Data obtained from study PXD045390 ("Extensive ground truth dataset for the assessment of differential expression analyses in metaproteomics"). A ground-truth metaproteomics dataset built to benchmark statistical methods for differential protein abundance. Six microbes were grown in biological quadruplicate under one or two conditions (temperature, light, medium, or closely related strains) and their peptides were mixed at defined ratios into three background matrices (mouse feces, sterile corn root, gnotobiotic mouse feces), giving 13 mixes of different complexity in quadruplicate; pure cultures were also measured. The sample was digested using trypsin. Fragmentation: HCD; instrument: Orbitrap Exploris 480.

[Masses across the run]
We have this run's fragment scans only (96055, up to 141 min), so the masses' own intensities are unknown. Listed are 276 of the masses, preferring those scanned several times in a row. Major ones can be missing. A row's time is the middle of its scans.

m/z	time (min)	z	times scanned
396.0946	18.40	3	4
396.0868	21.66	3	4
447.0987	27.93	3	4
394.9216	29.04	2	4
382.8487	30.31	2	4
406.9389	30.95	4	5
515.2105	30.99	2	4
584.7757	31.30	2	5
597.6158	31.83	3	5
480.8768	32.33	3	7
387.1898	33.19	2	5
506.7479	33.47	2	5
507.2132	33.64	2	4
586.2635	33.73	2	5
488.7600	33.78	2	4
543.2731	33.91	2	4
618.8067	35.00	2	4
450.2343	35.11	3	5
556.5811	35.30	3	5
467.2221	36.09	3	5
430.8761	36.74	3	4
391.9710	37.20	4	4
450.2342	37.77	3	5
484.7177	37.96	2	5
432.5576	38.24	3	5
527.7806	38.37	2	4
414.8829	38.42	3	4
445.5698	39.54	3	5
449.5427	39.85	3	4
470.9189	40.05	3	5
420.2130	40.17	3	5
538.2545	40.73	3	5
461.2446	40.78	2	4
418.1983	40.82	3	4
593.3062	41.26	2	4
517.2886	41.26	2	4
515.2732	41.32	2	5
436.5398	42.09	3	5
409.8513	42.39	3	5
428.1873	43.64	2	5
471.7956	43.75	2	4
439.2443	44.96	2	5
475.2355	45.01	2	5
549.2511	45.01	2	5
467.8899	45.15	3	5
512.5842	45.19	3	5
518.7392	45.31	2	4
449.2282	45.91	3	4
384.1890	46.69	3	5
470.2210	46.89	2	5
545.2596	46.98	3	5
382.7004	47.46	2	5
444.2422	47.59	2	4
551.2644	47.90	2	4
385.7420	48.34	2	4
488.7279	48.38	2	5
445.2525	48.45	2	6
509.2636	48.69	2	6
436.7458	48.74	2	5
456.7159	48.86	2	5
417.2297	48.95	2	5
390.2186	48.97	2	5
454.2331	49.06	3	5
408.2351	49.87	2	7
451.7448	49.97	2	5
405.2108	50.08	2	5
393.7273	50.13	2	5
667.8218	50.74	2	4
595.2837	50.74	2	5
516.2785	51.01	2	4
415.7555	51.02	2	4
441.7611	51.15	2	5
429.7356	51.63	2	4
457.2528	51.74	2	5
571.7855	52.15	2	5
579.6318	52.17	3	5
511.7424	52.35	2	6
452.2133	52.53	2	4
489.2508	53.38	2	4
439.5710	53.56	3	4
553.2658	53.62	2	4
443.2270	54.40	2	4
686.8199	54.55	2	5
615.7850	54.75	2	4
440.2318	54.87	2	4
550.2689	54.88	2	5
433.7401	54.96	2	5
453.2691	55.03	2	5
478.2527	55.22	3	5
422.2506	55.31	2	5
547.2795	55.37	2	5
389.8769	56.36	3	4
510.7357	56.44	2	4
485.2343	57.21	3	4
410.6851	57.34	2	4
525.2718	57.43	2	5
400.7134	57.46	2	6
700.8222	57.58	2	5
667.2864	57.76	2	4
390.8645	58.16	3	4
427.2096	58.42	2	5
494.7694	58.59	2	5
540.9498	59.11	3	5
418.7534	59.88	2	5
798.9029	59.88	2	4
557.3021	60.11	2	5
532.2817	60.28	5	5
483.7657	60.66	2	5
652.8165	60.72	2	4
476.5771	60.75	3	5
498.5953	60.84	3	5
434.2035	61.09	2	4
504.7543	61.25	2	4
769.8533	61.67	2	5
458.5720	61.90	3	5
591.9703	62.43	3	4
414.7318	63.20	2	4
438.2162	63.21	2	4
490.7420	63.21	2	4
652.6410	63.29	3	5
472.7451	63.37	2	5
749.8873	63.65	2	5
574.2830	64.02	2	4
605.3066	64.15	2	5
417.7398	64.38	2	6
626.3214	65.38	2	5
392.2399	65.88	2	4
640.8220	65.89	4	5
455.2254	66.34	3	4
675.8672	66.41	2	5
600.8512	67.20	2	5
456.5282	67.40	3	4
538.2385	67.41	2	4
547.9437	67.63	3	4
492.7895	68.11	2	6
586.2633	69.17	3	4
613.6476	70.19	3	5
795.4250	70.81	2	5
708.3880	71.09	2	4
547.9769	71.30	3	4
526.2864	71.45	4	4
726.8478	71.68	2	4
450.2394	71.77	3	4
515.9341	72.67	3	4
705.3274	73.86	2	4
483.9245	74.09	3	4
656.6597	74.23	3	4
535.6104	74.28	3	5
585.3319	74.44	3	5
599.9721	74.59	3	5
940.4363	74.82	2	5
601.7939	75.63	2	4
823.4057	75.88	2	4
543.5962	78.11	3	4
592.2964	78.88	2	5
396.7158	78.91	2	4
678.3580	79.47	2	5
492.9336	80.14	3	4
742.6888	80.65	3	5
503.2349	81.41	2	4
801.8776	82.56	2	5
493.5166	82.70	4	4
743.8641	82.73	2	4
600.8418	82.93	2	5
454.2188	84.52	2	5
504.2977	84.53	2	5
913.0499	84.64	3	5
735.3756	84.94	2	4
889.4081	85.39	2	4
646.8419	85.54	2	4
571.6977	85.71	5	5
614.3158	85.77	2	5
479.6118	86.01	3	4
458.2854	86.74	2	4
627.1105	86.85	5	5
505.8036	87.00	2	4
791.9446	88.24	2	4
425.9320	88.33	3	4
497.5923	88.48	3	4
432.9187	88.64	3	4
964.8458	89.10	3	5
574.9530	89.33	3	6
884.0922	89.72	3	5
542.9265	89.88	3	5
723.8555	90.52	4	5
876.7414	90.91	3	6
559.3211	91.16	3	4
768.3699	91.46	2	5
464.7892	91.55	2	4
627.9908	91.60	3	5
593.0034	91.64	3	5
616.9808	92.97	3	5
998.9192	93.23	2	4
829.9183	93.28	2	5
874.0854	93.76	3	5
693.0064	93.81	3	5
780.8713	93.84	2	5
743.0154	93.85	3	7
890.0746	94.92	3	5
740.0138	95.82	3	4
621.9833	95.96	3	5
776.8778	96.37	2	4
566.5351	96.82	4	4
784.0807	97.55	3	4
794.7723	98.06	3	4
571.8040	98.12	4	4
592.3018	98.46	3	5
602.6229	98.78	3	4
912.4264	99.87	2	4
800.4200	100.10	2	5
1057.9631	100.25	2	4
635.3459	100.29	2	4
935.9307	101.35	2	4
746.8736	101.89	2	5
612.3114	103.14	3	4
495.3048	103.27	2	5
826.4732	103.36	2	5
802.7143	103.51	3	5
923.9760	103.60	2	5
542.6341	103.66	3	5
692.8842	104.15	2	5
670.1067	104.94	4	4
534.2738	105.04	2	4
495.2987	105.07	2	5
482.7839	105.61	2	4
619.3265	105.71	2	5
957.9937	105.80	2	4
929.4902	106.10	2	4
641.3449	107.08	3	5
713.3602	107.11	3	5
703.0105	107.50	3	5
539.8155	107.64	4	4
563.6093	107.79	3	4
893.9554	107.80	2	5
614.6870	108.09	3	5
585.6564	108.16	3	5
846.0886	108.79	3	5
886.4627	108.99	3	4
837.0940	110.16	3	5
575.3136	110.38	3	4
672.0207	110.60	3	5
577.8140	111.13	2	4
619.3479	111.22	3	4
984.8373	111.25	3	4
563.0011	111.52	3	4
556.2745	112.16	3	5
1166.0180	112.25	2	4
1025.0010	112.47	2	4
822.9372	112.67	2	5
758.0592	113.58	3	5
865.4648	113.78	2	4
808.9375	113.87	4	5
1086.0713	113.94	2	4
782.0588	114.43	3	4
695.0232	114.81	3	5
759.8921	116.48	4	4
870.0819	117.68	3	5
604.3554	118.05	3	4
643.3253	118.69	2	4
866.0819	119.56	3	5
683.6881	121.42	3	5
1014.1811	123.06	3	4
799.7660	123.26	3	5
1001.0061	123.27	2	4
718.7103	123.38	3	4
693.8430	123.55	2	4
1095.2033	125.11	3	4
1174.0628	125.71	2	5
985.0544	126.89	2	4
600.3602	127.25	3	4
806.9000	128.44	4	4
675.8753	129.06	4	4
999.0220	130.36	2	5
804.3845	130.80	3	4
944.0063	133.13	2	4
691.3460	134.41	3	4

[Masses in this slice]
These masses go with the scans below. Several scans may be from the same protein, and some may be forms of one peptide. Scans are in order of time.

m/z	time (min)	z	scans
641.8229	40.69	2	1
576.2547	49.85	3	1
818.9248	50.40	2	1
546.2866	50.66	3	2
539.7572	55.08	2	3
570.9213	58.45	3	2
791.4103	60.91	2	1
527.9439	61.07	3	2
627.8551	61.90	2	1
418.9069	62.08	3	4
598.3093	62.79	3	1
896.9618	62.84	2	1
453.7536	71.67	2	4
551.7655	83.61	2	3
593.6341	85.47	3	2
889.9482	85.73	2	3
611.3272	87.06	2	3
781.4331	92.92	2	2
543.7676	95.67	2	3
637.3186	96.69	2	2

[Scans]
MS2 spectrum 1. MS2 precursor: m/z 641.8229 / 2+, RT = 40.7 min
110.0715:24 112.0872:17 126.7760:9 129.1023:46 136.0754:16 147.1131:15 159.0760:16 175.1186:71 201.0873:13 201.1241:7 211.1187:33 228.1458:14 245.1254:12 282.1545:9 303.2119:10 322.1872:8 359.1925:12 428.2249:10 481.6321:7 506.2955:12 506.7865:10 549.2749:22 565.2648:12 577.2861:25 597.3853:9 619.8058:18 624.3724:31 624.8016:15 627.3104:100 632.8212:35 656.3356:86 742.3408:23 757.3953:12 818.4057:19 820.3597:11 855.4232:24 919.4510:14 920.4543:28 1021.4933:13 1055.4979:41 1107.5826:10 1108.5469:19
Peptide: ARAEIDTYTSR
Confidence: high, 99%
Source protein: Lon protease (lon, Q1MIM5, Rhizobium johnstonii)
Peaks accounted for: imm(R-NH3) = 112.0872, imm(Y) = 136.0754, y1 = 175.1186, int(AE) = 201.0873, b2-NH3 = 211.1187, b2 = 228.1458, y2-NH3 = 245.1254, b3-NH3 = 282.1545, b4 = 428.2249, y5 = 627.3104, precursor-H2O++ = 632.8212, b6 = 656.3356, y6 = 742.3408, b7 = 757.3953, y7 = 855.4232, b8 = 920.4543, b9 = 1021.4933, y9 = 1055.4979, b10 = 1108.5469

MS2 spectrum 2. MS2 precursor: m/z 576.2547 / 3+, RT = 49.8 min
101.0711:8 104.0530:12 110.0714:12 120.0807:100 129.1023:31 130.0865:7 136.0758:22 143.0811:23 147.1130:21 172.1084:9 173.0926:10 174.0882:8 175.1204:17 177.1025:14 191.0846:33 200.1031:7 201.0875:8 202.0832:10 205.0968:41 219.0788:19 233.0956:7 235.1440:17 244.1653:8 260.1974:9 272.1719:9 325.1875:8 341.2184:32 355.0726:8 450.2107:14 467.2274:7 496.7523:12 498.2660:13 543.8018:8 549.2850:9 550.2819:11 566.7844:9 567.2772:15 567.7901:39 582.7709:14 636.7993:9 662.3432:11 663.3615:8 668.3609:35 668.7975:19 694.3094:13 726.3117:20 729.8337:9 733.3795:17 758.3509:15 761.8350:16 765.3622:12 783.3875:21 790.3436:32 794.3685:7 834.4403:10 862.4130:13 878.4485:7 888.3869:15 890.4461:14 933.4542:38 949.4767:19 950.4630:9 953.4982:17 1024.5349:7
Peptide: FGADGDGDGRVDM[Oxidation]VGSR
Confidence: fairly high, 90%
Source protein: Conserved hypothetical exported protein (RL4716, Q1MA41, Rhizobium johnstonii)
Peaks accounted for: imm(M) = 104.0530, imm(F) = 120.0807, y1 = 175.1204, a2 = 177.1025, b2 = 205.0968, y9++ = 496.7523, y11++ = 582.7709, y13-CH4SO++ = 636.7993, y13++ = 668.7975, y14-CH4SO++ = 694.3094, y14++ = 726.3117, y15-CH4SO++ = 729.8337, y15++ = 761.8350, y16++ = 790.3436
Probable co-eluting peptide: QAGLDPETPPK [z=2] - y1 = 147.1130, b2 = 200.1031, y2 = 244.1653, y3 = 341.2184, y6 = 668.3609, y7 = 783.3875, y9 = 953.4982, y10 = 1024.5349

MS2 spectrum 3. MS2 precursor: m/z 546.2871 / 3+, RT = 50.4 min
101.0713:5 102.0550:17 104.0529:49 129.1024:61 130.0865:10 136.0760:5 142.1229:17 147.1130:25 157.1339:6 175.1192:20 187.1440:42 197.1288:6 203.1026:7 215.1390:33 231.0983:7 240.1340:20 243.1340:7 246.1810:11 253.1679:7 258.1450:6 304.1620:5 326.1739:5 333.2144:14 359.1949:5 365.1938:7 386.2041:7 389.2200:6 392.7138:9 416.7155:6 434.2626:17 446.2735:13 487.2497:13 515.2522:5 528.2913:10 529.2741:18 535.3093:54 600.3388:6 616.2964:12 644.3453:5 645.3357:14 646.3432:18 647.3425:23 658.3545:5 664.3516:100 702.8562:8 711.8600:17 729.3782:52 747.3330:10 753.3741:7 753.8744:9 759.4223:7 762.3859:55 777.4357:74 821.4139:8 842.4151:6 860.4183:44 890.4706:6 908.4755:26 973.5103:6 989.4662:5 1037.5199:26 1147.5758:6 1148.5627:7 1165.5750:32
Peptide: ITEKQEMLETTSVK
Confidence: high, 99%
Source protein: Lon protease (lon, Q1MIM5, Rhizobium johnstonii)
Peaks accounted for: imm(Q) = 101.0713, imm(E) = 102.0550, imm(M) = 104.0529, y1-H2O = 129.1024, y1-NH3 = 130.0865, y1 = 147.1130, a2 = 187.1440, b2-H2O = 197.1288, int(TT) = 203.1026, b2 = 215.1390, int(TE) = 231.0983, int(EK-H2O) = 240.1340, int(LE) = 243.1340, y2 = 246.1810, int(EK) = 258.1450, b3-H2O = 326.1739, y3 = 333.2144, int(TEK) = 359.1949, b6++ = 365.1938, int(EKQ) = 386.2041, y7++ = 389.2200, y4 = 434.2626, b8++ = 487.2497, y5 = 535.3093, b5 = 600.3388, y6-H2O = 646.3432, y11++ = 647.3425, y6 = 664.3516, y12-H2O++ = 702.8562, y12++ = 711.8600, b6 = 729.3782, y13-H2O++ = 753.3741, y13-NH3++ = 753.8744, y7-H2O = 759.4223, y13++ = 762.3859, y7 = 777.4357, b7-H2O = 842.4151, b7 = 860.4183, y8-H2O = 890.4706, y8 = 908.4755, b8 = 973.5103, y9 = 1037.5199, y10-H2O = 1147.5758, y10-NH3 = 1148.5627, y10 = 1165.5750

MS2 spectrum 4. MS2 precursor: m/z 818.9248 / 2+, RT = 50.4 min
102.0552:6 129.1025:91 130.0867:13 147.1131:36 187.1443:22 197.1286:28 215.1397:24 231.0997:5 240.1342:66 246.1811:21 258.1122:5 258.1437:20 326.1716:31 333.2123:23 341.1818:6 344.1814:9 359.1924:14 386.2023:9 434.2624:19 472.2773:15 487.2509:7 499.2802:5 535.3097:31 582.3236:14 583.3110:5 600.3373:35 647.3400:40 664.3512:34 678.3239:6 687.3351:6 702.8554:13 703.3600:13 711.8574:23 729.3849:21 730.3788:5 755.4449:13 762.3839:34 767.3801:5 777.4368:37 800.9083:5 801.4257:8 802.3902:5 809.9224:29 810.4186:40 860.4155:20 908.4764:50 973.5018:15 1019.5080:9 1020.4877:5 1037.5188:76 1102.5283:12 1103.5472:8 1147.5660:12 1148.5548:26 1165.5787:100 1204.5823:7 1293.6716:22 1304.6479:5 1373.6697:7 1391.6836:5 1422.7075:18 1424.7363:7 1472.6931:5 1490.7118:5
Same neutral mass as scan 3, at another charge and at about the same time. The peaks in common include scan 3's y6, y7, y8, y9, y10, y11++, y12++ and y13++.
Peptide: ITEKQEMLETTSVK
Confidence: high, 99%
Source protein: Lon protease (lon, Q1MIM5, Rhizobium johnstonii)
Peaks accounted for: imm(E) = 102.0552, y1-H2O = 129.1025, y1-NH3 = 130.0867, y1 = 147.1131, a2 = 187.1443, b2-H2O = 197.1286, b2 = 215.1397, int(TE) = 231.0997, int(EK-H2O) = 240.1342, y2 = 246.1811, int(EK) = 258.1437, b3-H2O = 326.1716, y3 = 333.2123, int(TEK-H2O) = 341.1818, b3 = 344.1814, int(TEK) = 359.1924, int(EKQ) = 386.2023, y4 = 434.2624, b4 = 472.2773, b8++ = 487.2509, y5 = 535.3097, b5-H2O = 582.3236, b5-NH3 = 583.3110, b5 = 600.3373, y11++ = 647.3400, y6 = 664.3512, b12-H2O++ = 687.3351, y12-H2O++ = 702.8554, y12-H2O++ M+1 = 703.3600, y12++ = 711.8574, b6 = 729.3849, y13++ = 762.3839, y7 = 777.4368, precursor-H2O++ = 809.9224, precursor-NH3++ = 810.4186, b7 = 860.4155, y8 = 908.4764, b8 = 973.5018, y9-H2O = 1019.5080, y9-NH3 = 1020.4877, y9 = 1037.5188, y10-H2O = 1147.5660, y10-NH3 = 1148.5548, y10 = 1165.5787, y11 = 1293.6716, b11 = 1304.6479, b12-H2O = 1373.6697, b12 = 1391.6836, y12 = 1422.7075

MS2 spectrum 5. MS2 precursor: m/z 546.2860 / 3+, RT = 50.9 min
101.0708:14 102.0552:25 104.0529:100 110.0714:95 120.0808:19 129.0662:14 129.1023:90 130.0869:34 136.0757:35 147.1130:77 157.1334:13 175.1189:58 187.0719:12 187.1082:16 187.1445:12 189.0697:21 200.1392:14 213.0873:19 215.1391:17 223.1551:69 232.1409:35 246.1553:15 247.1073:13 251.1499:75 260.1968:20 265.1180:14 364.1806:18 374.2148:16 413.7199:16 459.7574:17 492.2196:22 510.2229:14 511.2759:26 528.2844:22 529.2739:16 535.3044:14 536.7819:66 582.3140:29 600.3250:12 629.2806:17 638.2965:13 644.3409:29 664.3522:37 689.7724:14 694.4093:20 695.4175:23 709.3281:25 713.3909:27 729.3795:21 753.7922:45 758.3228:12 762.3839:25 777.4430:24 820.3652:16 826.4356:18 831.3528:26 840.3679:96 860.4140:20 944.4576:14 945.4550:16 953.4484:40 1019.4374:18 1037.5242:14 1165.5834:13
Same neutral mass as scan 4, in a different charge state. Shared peaks include scan 4's b7, y1, y5, y6, y7, y9, y10 and y13++.
Peptide: ITEKQEMLETTSVK
Confidence: high, 99%
Source protein: Lon protease (lon, Q1MIM5, Rhizobium johnstonii)
Peaks accounted for: imm(Q) = 101.0708, imm(E) = 102.0552, imm(M) = 104.0529, y1-H2O = 129.1023, y1-NH3 = 130.0869, y1 = 147.1130, a2 = 187.1445, b2 = 215.1391, y5 = 535.3044, b5-H2O = 582.3140, b5 = 600.3250, y6 = 664.3522, b6 = 729.3795, y13++ = 762.3839, y7 = 777.4430, b7 = 860.4140, y9 = 1037.5242, y10 = 1165.5834

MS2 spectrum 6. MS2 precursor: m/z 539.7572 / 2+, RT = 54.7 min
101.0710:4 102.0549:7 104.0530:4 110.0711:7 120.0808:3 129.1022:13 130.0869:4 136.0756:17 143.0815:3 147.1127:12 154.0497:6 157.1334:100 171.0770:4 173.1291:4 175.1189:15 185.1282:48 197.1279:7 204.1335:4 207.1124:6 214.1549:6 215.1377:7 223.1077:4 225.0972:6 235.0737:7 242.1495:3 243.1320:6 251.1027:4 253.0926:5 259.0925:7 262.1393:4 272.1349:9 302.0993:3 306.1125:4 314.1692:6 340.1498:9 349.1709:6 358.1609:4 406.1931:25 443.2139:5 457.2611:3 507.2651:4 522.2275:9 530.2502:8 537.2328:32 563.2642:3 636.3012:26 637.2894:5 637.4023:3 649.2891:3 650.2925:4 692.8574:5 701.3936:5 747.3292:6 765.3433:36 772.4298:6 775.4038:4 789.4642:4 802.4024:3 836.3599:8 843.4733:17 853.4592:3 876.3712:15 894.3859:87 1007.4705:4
Peptide: ALEEVMGSDK
Confidence: high, 99%
Source protein: Lon protease (lon, Q1MIM5, Rhizobium johnstonii)
Peaks accounted for: imm(E) = 102.0549, imm(M) = 104.0530, y1-H2O = 129.1022, y1-NH3 = 130.0869, y1 = 147.1127, a2 = 157.1334, b2 = 185.1282, int(LE-CO) = 215.1377, int(LE) = 243.1320, int(EE) = 259.0925, y2 = 262.1393, b3 = 314.1692, int(EEV-H2O) = 340.1498, y3 = 349.1709, int(EEV) = 358.1609, y4 = 406.1931, b4 = 443.2139, y5 = 537.2328, y6 = 636.3012, y7-H2O = 747.3292, y7 = 765.3433, y8-H2O = 876.3712, y8 = 894.3859, y9 = 1007.4705

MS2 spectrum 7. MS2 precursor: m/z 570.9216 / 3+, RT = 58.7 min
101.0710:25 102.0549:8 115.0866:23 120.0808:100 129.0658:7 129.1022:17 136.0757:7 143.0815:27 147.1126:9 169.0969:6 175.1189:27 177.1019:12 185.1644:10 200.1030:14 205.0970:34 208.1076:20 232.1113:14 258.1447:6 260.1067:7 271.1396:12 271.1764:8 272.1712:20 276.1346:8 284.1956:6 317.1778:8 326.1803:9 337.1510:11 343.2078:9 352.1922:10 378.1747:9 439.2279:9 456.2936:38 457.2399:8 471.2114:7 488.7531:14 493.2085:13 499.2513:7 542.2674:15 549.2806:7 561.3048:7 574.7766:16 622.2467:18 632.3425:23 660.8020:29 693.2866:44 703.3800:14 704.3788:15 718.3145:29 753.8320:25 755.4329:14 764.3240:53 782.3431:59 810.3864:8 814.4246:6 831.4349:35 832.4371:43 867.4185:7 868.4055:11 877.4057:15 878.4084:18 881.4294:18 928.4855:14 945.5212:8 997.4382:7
Against scan 2, the neutral mass is about 16.00 Da lighter. Recurring here: scan 2's b2 and y1. Shifted by that mass, divided by the ion's charge: that scan's y9++ to 488.7531, y11++ to 574.7766, y13++ to 660.8020, y14++ to 718.3145, y15++ to 753.8320.
Peptide: FGADGDGDGRVDMVGSR
Confidence: high, 99%
Source protein: Conserved hypothetical exported protein (RL4716, Q1MA41, Rhizobium johnstonii)
Peaks accounted for: imm(F) = 120.0808, y1 = 175.1189, a2 = 177.1019, b2 = 205.0970, b3 = 276.1346, y9++ = 488.7531, y5 = 549.2806, y11++ = 574.7766, y13++ = 660.8020, y14++ = 718.3145, y15++ = 753.8320, y16++ = 782.3431
Probable co-eluting peptide: KSTPFAAQIAAEDC[Carbamidomethyl]AK [z=3] - y1 = 147.1126, y4 = 493.2085, b5 = 561.3048, y5 = 622.2467, b6 = 632.3425, y6 = 693.2866, b7 = 703.3800, y7 = 764.3240, b8 = 831.4349, y8 = 877.4057

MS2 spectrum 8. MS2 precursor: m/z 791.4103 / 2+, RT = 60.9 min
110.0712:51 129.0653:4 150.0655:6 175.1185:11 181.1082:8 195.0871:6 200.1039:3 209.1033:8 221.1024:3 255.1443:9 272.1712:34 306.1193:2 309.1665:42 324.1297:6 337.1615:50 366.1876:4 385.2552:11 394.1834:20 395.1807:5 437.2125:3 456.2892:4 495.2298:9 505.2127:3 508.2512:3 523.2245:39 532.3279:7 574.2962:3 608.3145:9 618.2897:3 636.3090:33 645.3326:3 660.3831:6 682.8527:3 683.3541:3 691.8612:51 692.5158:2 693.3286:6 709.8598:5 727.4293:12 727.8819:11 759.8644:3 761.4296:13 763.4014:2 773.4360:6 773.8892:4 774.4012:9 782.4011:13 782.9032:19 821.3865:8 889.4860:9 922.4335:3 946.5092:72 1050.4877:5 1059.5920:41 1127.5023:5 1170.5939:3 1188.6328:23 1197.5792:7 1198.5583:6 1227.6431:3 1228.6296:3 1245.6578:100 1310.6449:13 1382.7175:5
Peptide: GAAHGEIGQTQFLPR
Confidence: high, 99%
Source protein: Conserved hypothetical exported protein (RL4716, Q1MA41, Rhizobium johnstonii)
Peaks accounted for: imm(H) = 110.0712, b2 = 129.0653, y1 = 175.1185, int(AH-CO) = 181.1082, int(HG) = 195.0871, b3 = 200.1039, int(AH) = 209.1033, y2-NH3 = 255.1443, y2 = 272.1712, int(HGE-H2O) = 306.1193, a4 = 309.1665, int(HGE) = 324.1297, b4 = 337.1615, a5 = 366.1876, y3 = 385.2552, b5 = 394.1834, int(HGEI) = 437.2125, a6 = 495.2298, b6-H2O = 505.2127, b6 = 523.2245, y4 = 532.3279, a7 = 608.3145, b7 = 636.3090, y5 = 660.3831, y12-H2O++ = 682.8527, y12-NH3++ = 683.3541, y12++ = 691.8612, b8 = 693.3286, y6 = 761.4296, precursor-H2O++ = 782.4011, precursor-NH3++ = 782.9032, b9 = 821.3865, y7 = 889.4860, b10 = 922.4335, y8 = 946.5092, b11 = 1050.4877, y9 = 1059.5920, y10 = 1188.6328, y11-H2O = 1227.6431, y11-NH3 = 1228.6296, y11 = 1245.6578, b13 = 1310.6449, y12 = 1382.7175

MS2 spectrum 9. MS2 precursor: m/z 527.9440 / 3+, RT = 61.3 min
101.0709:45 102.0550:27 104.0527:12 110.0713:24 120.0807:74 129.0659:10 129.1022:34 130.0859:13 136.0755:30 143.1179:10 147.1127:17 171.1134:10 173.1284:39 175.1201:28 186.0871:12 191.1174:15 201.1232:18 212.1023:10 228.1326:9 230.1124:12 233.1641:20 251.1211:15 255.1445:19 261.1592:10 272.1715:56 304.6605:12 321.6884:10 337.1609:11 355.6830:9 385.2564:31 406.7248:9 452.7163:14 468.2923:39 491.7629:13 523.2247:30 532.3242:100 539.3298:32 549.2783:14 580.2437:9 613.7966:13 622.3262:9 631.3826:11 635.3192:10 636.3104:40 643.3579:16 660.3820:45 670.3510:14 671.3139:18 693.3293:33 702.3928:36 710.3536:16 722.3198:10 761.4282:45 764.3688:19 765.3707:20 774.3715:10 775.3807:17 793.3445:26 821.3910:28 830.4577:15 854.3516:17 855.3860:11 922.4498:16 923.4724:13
The same neutral mass as scan 8, at another charge and at about the same time. Recurring here: that scan's b8, b9, y1, y2, y3, y4, y5 and y6.
Peptide: GAAHGEIGQTQFLPR
Confidence: high, 99%
Source protein: Conserved hypothetical exported protein (RL4716, Q1MA41, Rhizobium johnstonii)
Peaks accounted for: a2 = 101.0709, imm(E) = 102.0550, imm(H) = 110.0713, imm(F) = 120.0807, b2 = 129.0659, int(IG-CO) = 143.1179, int(IG) = 171.1134, y1 = 175.1201, int(GQ) = 186.0871, int(QT-H2O) = 212.1023, int(QT) = 230.1124, int(FL-CO) = 233.1641, y2-NH3 = 255.1445, int(FL) = 261.1592, y2 = 272.1715, b4 = 337.1609, y3 = 385.2564, b10-H2O++ = 452.7163, b6 = 523.2247, y4 = 532.3242, b7 = 636.3104, y5-NH3 = 643.3579, y5 = 660.3820, b8 = 693.3293, y6 = 761.4282, b9 = 821.3910

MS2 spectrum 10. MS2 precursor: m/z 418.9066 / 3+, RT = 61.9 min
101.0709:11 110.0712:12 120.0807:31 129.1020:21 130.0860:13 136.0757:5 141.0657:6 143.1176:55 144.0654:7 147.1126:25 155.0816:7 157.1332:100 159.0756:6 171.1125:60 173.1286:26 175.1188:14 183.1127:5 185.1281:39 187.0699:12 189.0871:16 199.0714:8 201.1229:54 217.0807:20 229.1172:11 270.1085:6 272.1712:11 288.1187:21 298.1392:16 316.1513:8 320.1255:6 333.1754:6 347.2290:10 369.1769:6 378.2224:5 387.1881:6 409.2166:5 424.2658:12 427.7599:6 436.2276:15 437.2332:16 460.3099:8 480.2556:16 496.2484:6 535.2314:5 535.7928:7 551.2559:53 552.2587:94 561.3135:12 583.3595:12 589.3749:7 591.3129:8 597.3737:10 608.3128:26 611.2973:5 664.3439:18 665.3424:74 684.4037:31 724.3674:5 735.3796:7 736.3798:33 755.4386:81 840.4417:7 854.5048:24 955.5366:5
Peptide: LADTVASHLSIK
Confidence: high, 99%
Source protein: Lon protease (lon, Q1MIM5, Rhizobium johnstonii)
Peaks accounted for: imm(H) = 110.0712, y1-H2O = 129.1020, y1-NH3 = 130.0860, y1 = 147.1126, a2 = 157.1332, b2 = 185.1281, int(ADT-H2O) = 270.1085, int(ADT) = 288.1187, int(DTV-H2O) = 298.1392, int(DTV) = 316.1513, y3 = 347.2290, y7++ = 378.2224, int(ADTV) = 387.1881, int(ASHL) = 409.2166, y8++ = 427.7599, y4 = 460.3099, y10++ = 535.7928, y5 = 597.3737, y6 = 684.4037, y7 = 755.4386, y8 = 854.5048

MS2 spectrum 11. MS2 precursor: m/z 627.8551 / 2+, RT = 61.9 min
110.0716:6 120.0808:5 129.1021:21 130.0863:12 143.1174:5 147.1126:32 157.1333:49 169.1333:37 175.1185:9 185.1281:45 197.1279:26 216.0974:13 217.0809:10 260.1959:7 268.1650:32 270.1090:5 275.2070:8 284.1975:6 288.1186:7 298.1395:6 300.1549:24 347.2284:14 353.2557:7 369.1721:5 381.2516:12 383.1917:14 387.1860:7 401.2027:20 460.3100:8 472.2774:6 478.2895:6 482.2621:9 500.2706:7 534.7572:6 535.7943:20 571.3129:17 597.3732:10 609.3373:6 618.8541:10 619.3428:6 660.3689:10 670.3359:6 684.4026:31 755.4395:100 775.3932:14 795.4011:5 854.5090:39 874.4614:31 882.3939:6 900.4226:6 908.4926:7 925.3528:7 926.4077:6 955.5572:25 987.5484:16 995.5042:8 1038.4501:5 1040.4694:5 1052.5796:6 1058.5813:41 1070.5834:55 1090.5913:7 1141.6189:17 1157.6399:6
The same neutral mass as scan 10, at another charge and at about the same time. Shared peaks include that scan's y1, y3, y4, y5, y6, y7, y8 and y10++.
Peptide: LADTVASHLSIK
Confidence: high, 99%
Source protein: Lon protease (lon, Q1MIM5, Rhizobium johnstonii)
Peaks accounted for: imm(H) = 110.0716, y1-H2O = 129.1021, y1-NH3 = 130.0863, y1 = 147.1126, a2 = 157.1333, b2 = 185.1281, int(DT) = 217.0809, y2 = 260.1959, int(ADT-H2O) = 270.1090, int(ADT) = 288.1186, b3 = 300.1549, y3 = 347.2284, b4-H2O = 383.1917, int(ADTV) = 387.1860, b4 = 401.2027, y4 = 460.3100, a5 = 472.2774, b5-H2O = 482.2621, b5 = 500.2706, y10++ = 535.7943, b6 = 571.3129, y5 = 597.3732, precursor-H2O++ = 618.8541, precursor-NH3++ = 619.3428, y6 = 684.4026, y7 = 755.4395, b8 = 795.4011, y8 = 854.5090, y9 = 955.5572, y10-H2O = 1052.5796, y10 = 1070.5834, b11-H2O = 1090.5913, y11 = 1141.6189

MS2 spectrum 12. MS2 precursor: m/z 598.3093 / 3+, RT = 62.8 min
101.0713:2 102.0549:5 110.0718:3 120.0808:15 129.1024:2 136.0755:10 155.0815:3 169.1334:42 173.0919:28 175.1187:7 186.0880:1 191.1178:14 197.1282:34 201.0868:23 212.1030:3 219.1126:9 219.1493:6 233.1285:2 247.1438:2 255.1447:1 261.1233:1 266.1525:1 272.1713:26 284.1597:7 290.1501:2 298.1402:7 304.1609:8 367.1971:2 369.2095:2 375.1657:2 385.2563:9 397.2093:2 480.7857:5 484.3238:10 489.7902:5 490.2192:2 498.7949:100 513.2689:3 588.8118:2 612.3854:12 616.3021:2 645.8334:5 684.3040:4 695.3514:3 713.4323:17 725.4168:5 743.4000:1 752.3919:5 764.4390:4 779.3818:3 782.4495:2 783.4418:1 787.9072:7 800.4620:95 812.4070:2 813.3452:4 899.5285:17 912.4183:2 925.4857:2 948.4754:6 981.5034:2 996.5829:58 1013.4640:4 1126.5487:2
Peptide: AFANVNYNRPTIAADR
Confidence: fairly high, 90%
Source protein: Conserved hypothetical exported protein (RL4716, Q1MA41, Rhizobium johnstonii)
Peaks accounted for: imm(F) = 120.0808, imm(Y) = 136.0755, y1 = 175.1187, a2 = 191.1178, b2 = 219.1126, b3 = 290.1501, y10++ = 588.8118, b11-NH3++ = 616.3021, y11++ = 645.8334, y7 = 743.4000, b14++ = 752.3919, y14-NH3++ = 779.3818, y14++ = 787.9072
Probable co-eluting peptide: AEPVSTQVIPR [z=2] - b2 = 201.0868, y2 = 272.1713, b3 = 298.1402, y3 = 385.2563, b4 = 397.2093, y4 = 484.3238, y5 = 612.3854, y6 = 713.4323, y7 = 800.4620, y8 = 899.5285, y9 = 996.5829

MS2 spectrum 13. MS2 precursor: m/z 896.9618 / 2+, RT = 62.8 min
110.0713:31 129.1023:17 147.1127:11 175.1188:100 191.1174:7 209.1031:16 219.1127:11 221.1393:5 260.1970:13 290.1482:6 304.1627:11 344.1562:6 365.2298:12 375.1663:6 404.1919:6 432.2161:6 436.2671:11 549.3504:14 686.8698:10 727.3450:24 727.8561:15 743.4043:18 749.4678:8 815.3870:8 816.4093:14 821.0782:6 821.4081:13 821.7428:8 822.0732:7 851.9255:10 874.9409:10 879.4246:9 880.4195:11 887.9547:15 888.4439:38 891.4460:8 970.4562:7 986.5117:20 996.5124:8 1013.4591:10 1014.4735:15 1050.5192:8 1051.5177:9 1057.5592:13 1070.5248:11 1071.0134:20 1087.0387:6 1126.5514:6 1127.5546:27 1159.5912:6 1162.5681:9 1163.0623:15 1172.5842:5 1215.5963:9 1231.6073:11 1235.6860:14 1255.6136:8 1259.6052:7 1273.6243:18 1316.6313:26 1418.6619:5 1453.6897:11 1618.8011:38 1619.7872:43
Same neutral mass as scan 12, in a different charge state and at about the same time. Shared peaks include scan 12's b2, b3, y1 and y7.
Peptide: AFANVNYNRPTIAADR
Confidence: fairly high, 90%
Source protein: Conserved hypothetical exported protein (RL4716, Q1MA41, Rhizobium johnstonii)
Peaks accounted for: y1 = 175.1188, a2 = 191.1174, b2 = 219.1127, b3 = 290.1482, y3-NH3 = 344.1562, b4 = 404.1919, y4 = 432.2161, y7 = 743.4043, precursor-H2O++ = 887.9547, precursor-NH3++ = 888.4439, y9-NH3 = 996.5124, b9 = 1050.5192, b9 M+1 = 1051.5177, y10-NH3 = 1159.5912, y11-NH3 = 1273.6243, b15 = 1618.8011
Probable co-eluting peptide: KVHALSIGENSVHGSDAPETAAQEIK [z=3] - y1 = 147.1127, y2 = 260.1970, b3 = 365.2298, b4 = 436.2671, b5 = 549.3504, b7 = 749.4678, y9 = 986.5117, y11 = 1172.5842, y12 = 1259.6052, y13 = 1316.6313, y14 = 1453.6897

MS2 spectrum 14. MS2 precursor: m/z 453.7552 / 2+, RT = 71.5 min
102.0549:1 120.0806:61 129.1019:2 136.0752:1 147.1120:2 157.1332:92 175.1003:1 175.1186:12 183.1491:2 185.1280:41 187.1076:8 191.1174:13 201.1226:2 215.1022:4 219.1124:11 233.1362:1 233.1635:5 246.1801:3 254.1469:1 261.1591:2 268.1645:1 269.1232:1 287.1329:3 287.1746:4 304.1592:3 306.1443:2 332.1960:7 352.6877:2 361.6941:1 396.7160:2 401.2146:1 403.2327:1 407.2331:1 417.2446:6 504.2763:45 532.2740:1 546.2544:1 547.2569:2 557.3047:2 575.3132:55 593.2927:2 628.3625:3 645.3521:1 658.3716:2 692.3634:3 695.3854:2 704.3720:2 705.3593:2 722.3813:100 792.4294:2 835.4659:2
Peptide: ALFASIER
Confidence: high, 99%
Source protein: Conserved hypothetical exported protein (RL4716, Q1MA41, Rhizobium johnstonii)
Peaks accounted for: imm(E) = 102.0549, imm(F) = 120.0806, a2 = 157.1332, y1 = 175.1186, b2 = 185.1280, int(FA-CO) = 191.1174, int(SI) = 201.1226, int(FA) = 219.1124, int(LF-CO) = 233.1635, int(LF) = 261.1591, y2-NH3 = 287.1329, y2 = 304.1592, int(FAS) = 306.1443, b3 = 332.1960, y6-H2O++ = 352.6877, y6++ = 361.6941, b4 = 403.2327, y3 = 417.2446, y4 = 504.2763, y5-H2O = 557.3047, y5 = 575.3132, y6-H2O = 704.3720, y6-NH3 = 705.3593, y6 = 722.3813, y7 = 835.4659

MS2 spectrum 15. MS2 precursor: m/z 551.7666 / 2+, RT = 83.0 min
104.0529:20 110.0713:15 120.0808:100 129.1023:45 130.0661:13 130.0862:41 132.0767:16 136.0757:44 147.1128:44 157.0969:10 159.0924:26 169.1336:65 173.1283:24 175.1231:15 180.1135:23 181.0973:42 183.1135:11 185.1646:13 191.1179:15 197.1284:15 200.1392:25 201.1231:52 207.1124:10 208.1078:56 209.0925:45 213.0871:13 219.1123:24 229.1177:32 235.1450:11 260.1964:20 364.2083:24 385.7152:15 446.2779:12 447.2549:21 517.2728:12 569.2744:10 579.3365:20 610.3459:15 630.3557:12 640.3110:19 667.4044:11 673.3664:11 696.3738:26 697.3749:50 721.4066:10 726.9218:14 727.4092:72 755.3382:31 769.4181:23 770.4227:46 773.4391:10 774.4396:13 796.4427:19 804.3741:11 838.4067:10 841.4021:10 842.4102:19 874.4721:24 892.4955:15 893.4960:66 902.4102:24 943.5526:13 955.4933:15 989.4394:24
Peptide: LSFDAFM[Oxidation]QK
Confidence: high, 99%
Source protein: Conserved hypothetical exported protein (RL4716, Q1MA41, Rhizobium johnstonii)
Peaks accounted for: imm(M) = 104.0529, imm(F) = 120.0808, y1-H2O = 129.1023, y1-NH3 = 130.0862, y1 = 147.1128, a2 = 173.1283, b2-H2O = 183.1135, b2 = 201.1231, y4 = 569.2744, y5 = 640.3110, y6 = 755.3382, y7-CH4SO = 838.4067, y7 = 902.4102, y8 = 989.4394

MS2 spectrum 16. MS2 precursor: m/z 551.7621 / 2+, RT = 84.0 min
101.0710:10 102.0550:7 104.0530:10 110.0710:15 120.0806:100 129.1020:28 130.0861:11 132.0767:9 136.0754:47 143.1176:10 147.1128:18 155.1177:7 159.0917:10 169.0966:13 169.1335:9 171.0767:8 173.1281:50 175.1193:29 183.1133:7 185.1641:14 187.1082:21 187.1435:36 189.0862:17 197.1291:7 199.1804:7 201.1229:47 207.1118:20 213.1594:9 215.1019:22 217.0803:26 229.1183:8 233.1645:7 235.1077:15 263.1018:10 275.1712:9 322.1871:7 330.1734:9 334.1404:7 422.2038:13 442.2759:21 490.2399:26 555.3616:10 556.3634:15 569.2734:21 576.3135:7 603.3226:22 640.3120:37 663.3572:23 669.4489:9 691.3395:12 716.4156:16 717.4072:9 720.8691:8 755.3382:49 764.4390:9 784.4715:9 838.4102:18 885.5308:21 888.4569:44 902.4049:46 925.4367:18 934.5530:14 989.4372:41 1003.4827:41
The same precursor as scan 15. The peaks in common include scan 15's b2, y1, y4, y5, y6, y7 and y8.
Peptide: LSFDAFM[Oxidation]QK
Confidence: fairly high, 90%
Source protein: Conserved hypothetical exported protein (RL4716, Q1MA41, Rhizobium johnstonii)
Peaks accounted for: imm(Q) = 101.0710, imm(M) = 104.0530, imm(F) = 120.0806, y1-H2O = 129.1020, y1-NH3 = 130.0861, y1 = 147.1128, a2 = 173.1281, b2-H2O = 183.1133, b2 = 201.1229, y2 = 275.1712, int(FDA) = 334.1404, y3 = 422.2038, y4 = 569.2734, y5-CH4SO = 576.3135, y5 = 640.3120, y6-CH4SO = 691.3395, y6 = 755.3382, y7-CH4SO = 838.4102, y7 = 902.4049, y8-CH4SO = 925.4367, y8 = 989.4372

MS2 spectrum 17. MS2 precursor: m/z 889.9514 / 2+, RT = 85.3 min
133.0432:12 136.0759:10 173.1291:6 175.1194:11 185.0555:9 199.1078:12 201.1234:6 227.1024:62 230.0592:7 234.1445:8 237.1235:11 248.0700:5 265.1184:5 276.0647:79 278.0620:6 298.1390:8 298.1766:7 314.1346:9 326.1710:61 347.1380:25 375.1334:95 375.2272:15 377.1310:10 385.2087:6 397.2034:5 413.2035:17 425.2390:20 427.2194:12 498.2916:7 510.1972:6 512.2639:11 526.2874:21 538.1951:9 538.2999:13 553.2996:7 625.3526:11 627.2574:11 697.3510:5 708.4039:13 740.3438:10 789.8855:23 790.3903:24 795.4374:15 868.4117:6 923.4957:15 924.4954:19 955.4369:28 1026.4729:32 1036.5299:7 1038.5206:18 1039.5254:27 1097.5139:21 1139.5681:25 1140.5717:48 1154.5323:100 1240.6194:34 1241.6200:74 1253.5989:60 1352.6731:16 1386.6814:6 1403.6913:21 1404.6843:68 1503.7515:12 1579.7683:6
Peptide: ISPEVVGAASQIDDYSK
Confidence: fairly high, 90%
Source protein: Lon protease (lon, Q1MIM5, Rhizobium johnstonii)
Peaks accounted for: imm(Y) = 136.0759, a2 = 173.1291, b2 = 201.1234, y2 = 234.1445, b3 = 298.1766, int(SPE) = 314.1346, int(PEV) = 326.1710, int(EVVG) = 385.2087, y3 = 397.2034, int(SPEV) = 413.2035, int(PEVV) = 425.2390, b4 = 427.2194, a5 = 498.2916, b5 = 526.2874, int(PEVVGA) = 553.2996, b6 = 625.3526, y5 = 627.2574, y6 = 740.3438, y15++ = 789.8855, y15++ M+1 = 790.3903, y7 = 868.4117, y8 = 955.4369, y9 = 1026.4729, y10 = 1097.5139, y11 = 1154.5323, y12 = 1253.5989, y13 = 1352.6731
Probable co-eluting peptide: C[Carbamidomethyl]DVYTTDQSGLYSLR [z=2] - y1 = 175.1194, b2 = 276.0647, b3 = 375.1334, b4 = 538.1951, y4 = 538.2999, y6 = 708.4039, y7 = 795.4374, y8 = 923.4957, y9 = 1038.5206, y10 = 1139.5681, y11 = 1240.6194

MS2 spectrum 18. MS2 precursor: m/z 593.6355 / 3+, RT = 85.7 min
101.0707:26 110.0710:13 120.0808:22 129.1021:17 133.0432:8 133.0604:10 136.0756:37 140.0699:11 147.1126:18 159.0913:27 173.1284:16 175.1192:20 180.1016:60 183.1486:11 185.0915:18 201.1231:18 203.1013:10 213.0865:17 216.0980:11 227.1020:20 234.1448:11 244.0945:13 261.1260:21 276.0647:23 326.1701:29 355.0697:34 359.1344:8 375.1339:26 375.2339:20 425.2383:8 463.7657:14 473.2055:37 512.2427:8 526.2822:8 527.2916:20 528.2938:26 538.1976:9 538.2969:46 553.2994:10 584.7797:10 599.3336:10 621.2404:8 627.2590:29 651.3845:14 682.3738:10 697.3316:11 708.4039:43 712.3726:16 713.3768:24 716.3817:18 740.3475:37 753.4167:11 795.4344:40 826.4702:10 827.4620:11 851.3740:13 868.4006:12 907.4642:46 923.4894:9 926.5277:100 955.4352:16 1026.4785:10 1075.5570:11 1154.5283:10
The same neutral mass as scan 17, in a different charge state and at about the same time. Recurring here: scan 17's b5, y2, y5, y6, y7, y8, y9 and y11.
Peptide: ISPEVVGAASQIDDYSK
Confidence: fairly high, 90%
Source protein: Lon protease (lon, Q1MIM5, Rhizobium johnstonii)
Peaks accounted for: imm(Q) = 101.0707, y1-H2O = 129.1021, imm(Y) = 136.0756, y1 = 147.1126, a2 = 173.1284, b2 = 201.1231, y2 = 234.1448, int(PEV) = 326.1701, int(PEVV) = 425.2383, y4 = 512.2427, b5 = 526.2822, int(PEVVGA) = 553.2994, y5 = 627.2590, b7 = 682.3738, y6 = 740.3475, b8 = 753.4167, y7-NH3 = 851.3740, y7 = 868.4006, y8 = 955.4352, y9 = 1026.4785, y11 = 1154.5283
Probable co-eluting peptide: C[Carbamidomethyl]DVYTTDQSGLYSLR [z=3] - y1 = 175.1192, b2 = 276.0647, b3 = 375.1339, y3 = 375.2339, b4 = 538.1976, y4 = 538.2969, y5 = 651.3845, y6 = 708.4039, y7 = 795.4344, y8 = 923.4894

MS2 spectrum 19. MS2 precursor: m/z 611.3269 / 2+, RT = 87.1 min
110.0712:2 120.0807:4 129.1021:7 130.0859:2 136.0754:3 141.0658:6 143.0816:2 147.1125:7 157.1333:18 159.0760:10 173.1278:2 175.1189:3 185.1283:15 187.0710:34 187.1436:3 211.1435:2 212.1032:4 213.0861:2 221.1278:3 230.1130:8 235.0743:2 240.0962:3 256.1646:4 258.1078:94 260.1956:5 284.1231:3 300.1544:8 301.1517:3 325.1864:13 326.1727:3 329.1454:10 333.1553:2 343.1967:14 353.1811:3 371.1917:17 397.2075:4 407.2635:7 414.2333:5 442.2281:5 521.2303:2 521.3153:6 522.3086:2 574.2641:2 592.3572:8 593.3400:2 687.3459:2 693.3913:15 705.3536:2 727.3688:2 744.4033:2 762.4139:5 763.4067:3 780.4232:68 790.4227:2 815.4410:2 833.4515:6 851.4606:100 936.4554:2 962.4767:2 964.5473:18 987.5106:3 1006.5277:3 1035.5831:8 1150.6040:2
Peptide: ADALASTANFLK
Confidence: high, 99%
Source protein: Conserved hypothetical exported protein (RL4716, Q1MA41, Rhizobium johnstonii)
Peaks accounted for: imm(F) = 120.0807, y1-H2O = 129.1021, y1-NH3 = 130.0859, y1 = 147.1125, int(AL-CO) = 157.1333, a2 = 159.0760, int(AL) = 185.1283, b2 = 187.0710, a3 = 230.1130, b3-H2O = 240.0962, int(ALA) = 256.1646, b3 = 258.1078, y2 = 260.1956, int(DAL) = 300.1544, int(ANF) = 333.1553, a4 = 343.1967, b4-H2O = 353.1811, b4 = 371.1917, y3 = 407.2635, a5 = 414.2333, b5 = 442.2281, y6 = 693.3913, y7-H2O = 762.4139, y7 = 780.4232, y8-H2O = 833.4515, y8 = 851.4606, y9 = 964.5473, y10 = 1035.5831, y11 = 1150.6040

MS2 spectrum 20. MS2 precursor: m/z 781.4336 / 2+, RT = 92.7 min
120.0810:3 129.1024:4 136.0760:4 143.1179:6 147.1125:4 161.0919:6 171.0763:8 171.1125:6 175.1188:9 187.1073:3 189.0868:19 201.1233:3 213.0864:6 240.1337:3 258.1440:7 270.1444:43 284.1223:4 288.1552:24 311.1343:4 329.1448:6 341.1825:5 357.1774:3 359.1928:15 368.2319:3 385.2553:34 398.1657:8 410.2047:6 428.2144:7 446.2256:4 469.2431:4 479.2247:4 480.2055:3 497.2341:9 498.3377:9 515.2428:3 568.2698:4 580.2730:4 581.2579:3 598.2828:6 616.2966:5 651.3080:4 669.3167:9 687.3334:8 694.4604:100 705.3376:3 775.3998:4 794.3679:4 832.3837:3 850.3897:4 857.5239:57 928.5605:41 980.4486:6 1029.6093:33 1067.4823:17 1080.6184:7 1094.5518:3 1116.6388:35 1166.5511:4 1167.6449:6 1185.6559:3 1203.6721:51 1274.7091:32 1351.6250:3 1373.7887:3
Peptide: TSVASSTAYPVLPLR
Confidence: high, 99%
Source protein: Lon protease (lon, Q1MIM5, Rhizobium johnstonii)
Peaks accounted for: imm(Y) = 136.0760, int(VA-CO) = 143.1179, a2 = 161.0919, b2-H2O = 171.0763, int(VA) = 171.1125, y1 = 175.1188, int(SV) = 187.1073, b2 = 189.0868, int(SVA-H2O) = 240.1337, int(SVA) = 258.1440, b3-H2O = 270.1444, b3 = 288.1552, b4-H2O = 341.1825, b4 = 359.1928, y3-NH3 = 368.2319, y3 = 385.2553, b5-H2O = 428.2144, b5 = 446.2256, y4 = 498.3377, b6-H2O = 515.2428, b7-H2O = 616.2966, b8-H2O = 687.3334, y6 = 694.4604, b8 = 705.3376, b9-H2O = 850.3897, y7 = 857.5239, y8 = 928.5605, y9 = 1029.6093, y10 = 1116.6388, y11-H2O = 1185.6559, y11 = 1203.6721, y12 = 1274.7091, y13 = 1373.7887

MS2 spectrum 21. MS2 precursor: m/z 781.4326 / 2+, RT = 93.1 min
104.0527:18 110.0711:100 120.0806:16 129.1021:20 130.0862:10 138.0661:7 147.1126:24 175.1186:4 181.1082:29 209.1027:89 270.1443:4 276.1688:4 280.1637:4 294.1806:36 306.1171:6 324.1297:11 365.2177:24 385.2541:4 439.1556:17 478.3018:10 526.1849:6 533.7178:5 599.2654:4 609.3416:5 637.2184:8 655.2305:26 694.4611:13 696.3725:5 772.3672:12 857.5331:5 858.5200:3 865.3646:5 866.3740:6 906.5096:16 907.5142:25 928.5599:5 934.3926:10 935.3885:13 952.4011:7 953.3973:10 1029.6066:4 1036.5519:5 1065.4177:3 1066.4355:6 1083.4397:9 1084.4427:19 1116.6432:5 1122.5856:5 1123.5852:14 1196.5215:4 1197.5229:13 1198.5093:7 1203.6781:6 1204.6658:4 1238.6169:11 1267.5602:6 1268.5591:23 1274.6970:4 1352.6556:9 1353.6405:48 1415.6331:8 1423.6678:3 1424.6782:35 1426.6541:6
The same precursor as scan 20 and at about the same time. The peaks in common include that scan's y3, y6, y7, y8, y9, y10, y11 and y12.
Peptide: TSVASSTAYPVLPLR
Confidence: fairly high, 90%
Source protein: Lon protease (lon, Q1MIM5, Rhizobium johnstonii)
Peaks accounted for: y1 = 175.1186, b3-H2O = 270.1443, y3 = 385.2541, y6 = 694.4611, y7 = 857.5331, y8 = 928.5599, y9 = 1029.6066, y10 = 1116.6432, y11 = 1203.6781, y12 = 1274.6970
Probable co-eluting peptide: HADDSEPLSMLAFK [z=2] - y1 = 147.1126, b2 = 209.1027, y2 = 294.1806, b3 = 324.1297, y3 = 365.2177, b4 = 439.1556, y4 = 478.3018, b5 = 526.1849, y5 = 609.3416, b6 = 655.2305, y6 = 696.3725, b8 = 865.3646, y8 = 906.5096, b9 = 952.4011, b10 = 1083.4397, y10 = 1122.5856, b11 = 1196.5215, b12 = 1267.5602, y13 = 1423.6678

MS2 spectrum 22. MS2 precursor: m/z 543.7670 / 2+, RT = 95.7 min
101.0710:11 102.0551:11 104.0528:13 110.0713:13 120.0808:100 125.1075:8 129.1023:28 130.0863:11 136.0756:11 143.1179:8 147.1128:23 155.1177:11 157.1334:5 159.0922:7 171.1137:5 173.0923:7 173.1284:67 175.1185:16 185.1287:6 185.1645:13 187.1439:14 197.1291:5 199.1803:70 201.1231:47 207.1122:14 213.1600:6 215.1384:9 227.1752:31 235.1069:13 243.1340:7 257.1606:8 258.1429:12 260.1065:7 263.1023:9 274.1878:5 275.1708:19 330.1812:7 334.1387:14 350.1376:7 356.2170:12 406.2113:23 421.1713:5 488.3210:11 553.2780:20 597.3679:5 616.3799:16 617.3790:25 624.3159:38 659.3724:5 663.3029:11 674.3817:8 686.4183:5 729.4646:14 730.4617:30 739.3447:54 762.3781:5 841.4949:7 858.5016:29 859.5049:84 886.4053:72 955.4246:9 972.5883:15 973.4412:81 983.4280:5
Compared with scan 16, the neutral mass is about 15.99 Da lighter. Shared peaks include scan 16's b2, y1 and y2. Moved by the same mass: scan 16's y3 to 406.2113, y4 to 553.2780, y5 to 624.3159, y6 to 739.3447, y7 to 886.4053.
Peptide: LSFDAFMQK
Confidence: high, 99%
Source protein: Conserved hypothetical exported protein (RL4716, Q1MA41, Rhizobium johnstonii)
Peaks accounted for: imm(Q) = 101.0710, imm(M) = 104.0528, imm(F) = 120.0808, y1-H2O = 129.1023, y1-NH3 = 130.0863, y1 = 147.1128, a2 = 173.1284, b2 = 201.1231, int(SF-CO) = 207.1122, int(SF) = 235.1069, y2-H2O = 257.1606, y2-NH3 = 258.1429, int(MQ) = 260.1065, int(FD) = 263.1023, y2 = 275.1708, b3-H2O = 330.1812, int(FDA) = 334.1387, y3 = 406.2113, int(SFDA) = 421.1713, y4 = 553.2780, y5 = 624.3159, y6 = 739.3447, y7 = 886.4053, y8-H2O = 955.4246, y8 = 973.4412
Probable co-eluting peptide: LLEIQTLVR [z=2] - y1 = 175.1185, b2 = 227.1752, y2 = 274.1878, b3 = 356.2170, y4 = 488.3210, y5 = 616.3799, y6 = 729.4646, y7 = 858.5016

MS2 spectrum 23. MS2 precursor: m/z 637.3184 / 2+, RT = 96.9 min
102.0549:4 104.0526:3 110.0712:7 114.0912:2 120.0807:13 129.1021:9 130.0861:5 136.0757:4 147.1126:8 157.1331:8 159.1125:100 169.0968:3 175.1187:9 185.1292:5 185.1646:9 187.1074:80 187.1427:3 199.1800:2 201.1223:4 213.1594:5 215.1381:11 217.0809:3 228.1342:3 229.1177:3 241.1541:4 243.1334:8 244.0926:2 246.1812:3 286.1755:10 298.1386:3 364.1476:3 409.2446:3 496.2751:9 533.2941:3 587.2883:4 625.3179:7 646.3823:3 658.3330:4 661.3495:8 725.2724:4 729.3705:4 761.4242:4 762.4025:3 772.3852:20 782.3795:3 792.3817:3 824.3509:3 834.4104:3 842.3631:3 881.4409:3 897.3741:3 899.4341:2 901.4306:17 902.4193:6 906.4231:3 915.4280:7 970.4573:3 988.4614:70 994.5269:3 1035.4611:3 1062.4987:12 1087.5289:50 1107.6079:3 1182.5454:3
Peptide: SVVSEFESYVK
Confidence: high, 99%
Source protein: Lon protease (lon, Q1MIM5, Rhizobium johnstonii)
Peaks accounted for: imm(E) = 102.0549, imm(F) = 120.0807, y1-H2O = 129.1021, y1-NH3 = 130.0861, imm(Y) = 136.0757, y1 = 147.1126, a2 = 159.1125, b2-H2O = 169.0968, b2 = 187.1074, int(SE) = 217.0809, y2 = 246.1812, b3 = 286.1755, int(SEF) = 364.1476, y3 = 409.2446, y4 = 496.2751, y5 = 625.3179, y6 = 772.3852, y7 = 901.4306, y8-H2O = 970.4573, y8 = 988.4614, y9 = 1087.5289

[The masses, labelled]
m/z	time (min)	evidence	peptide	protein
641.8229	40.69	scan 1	ARAEIDTYTSR	lon
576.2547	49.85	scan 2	FGADGDGDGRVDM[Oxidation]VGSR	Conserved hypothetical exported protein (Q1MA41)
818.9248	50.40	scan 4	ITEKQEMLETTSVK	lon
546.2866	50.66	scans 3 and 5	ITEKQEMLETTSVK	lon
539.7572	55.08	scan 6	ALEEVMGSDK	lon
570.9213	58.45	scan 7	FGADGDGDGRVDMVGSR	Conserved hypothetical exported protein (Q1MA41)
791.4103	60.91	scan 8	GAAHGEIGQTQFLPR	Conserved hypothetical exported protein (Q1MA41)
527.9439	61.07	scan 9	GAAHGEIGQTQFLPR	Conserved hypothetical exported protein (Q1MA41)
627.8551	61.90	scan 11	LADTVASHLSIK	lon
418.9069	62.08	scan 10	LADTVASHLSIK	lon
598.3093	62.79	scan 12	AFANVNYNRPTIAADR	Conserved hypothetical exported protein (Q1MA41)
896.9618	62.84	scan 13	AFANVNYNRPTIAADR	Conserved hypothetical exported protein (Q1MA41)
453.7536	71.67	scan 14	ALFASIER	Conserved hypothetical exported protein (Q1MA41)
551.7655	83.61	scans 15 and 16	LSFDAFM[Oxidation]QK	Conserved hypothetical exported protein (Q1MA41)
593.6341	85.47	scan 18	ISPEVVGAASQIDDYSK	lon
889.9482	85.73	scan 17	ISPEVVGAASQIDDYSK	lon
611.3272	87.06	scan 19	ADALASTANFLK	Conserved hypothetical exported protein (Q1MA41)
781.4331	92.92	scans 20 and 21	TSVASSTAYPVLPLR	lon
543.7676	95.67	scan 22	LSFDAFMQK	Conserved hypothetical exported protein (Q1MA41)
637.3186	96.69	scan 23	SVVSEFESYVK	lon

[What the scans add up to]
- Scans 1, 3, 4, 5, 6, 10, 11, 17, 18, 20, 21 and 23: 7 peptides of Lon protease (lon, Q1MIM5, Rhizobium johnstonii). These scans cover residues 5-19, 41-50, 98-108, 135-145 and 150-192 of its 805 residues.
- Scans 2, 7, 8, 9, 12, 13, 14, 15, 16, 19 and 22: 6 peptides of Conserved hypothetical exported protein (RL4716, Q1MA41, Rhizobium johnstonii). These scans cover residues 60-75, 82-90, 109-116, 183-197 and 202-230 of its 273 residues.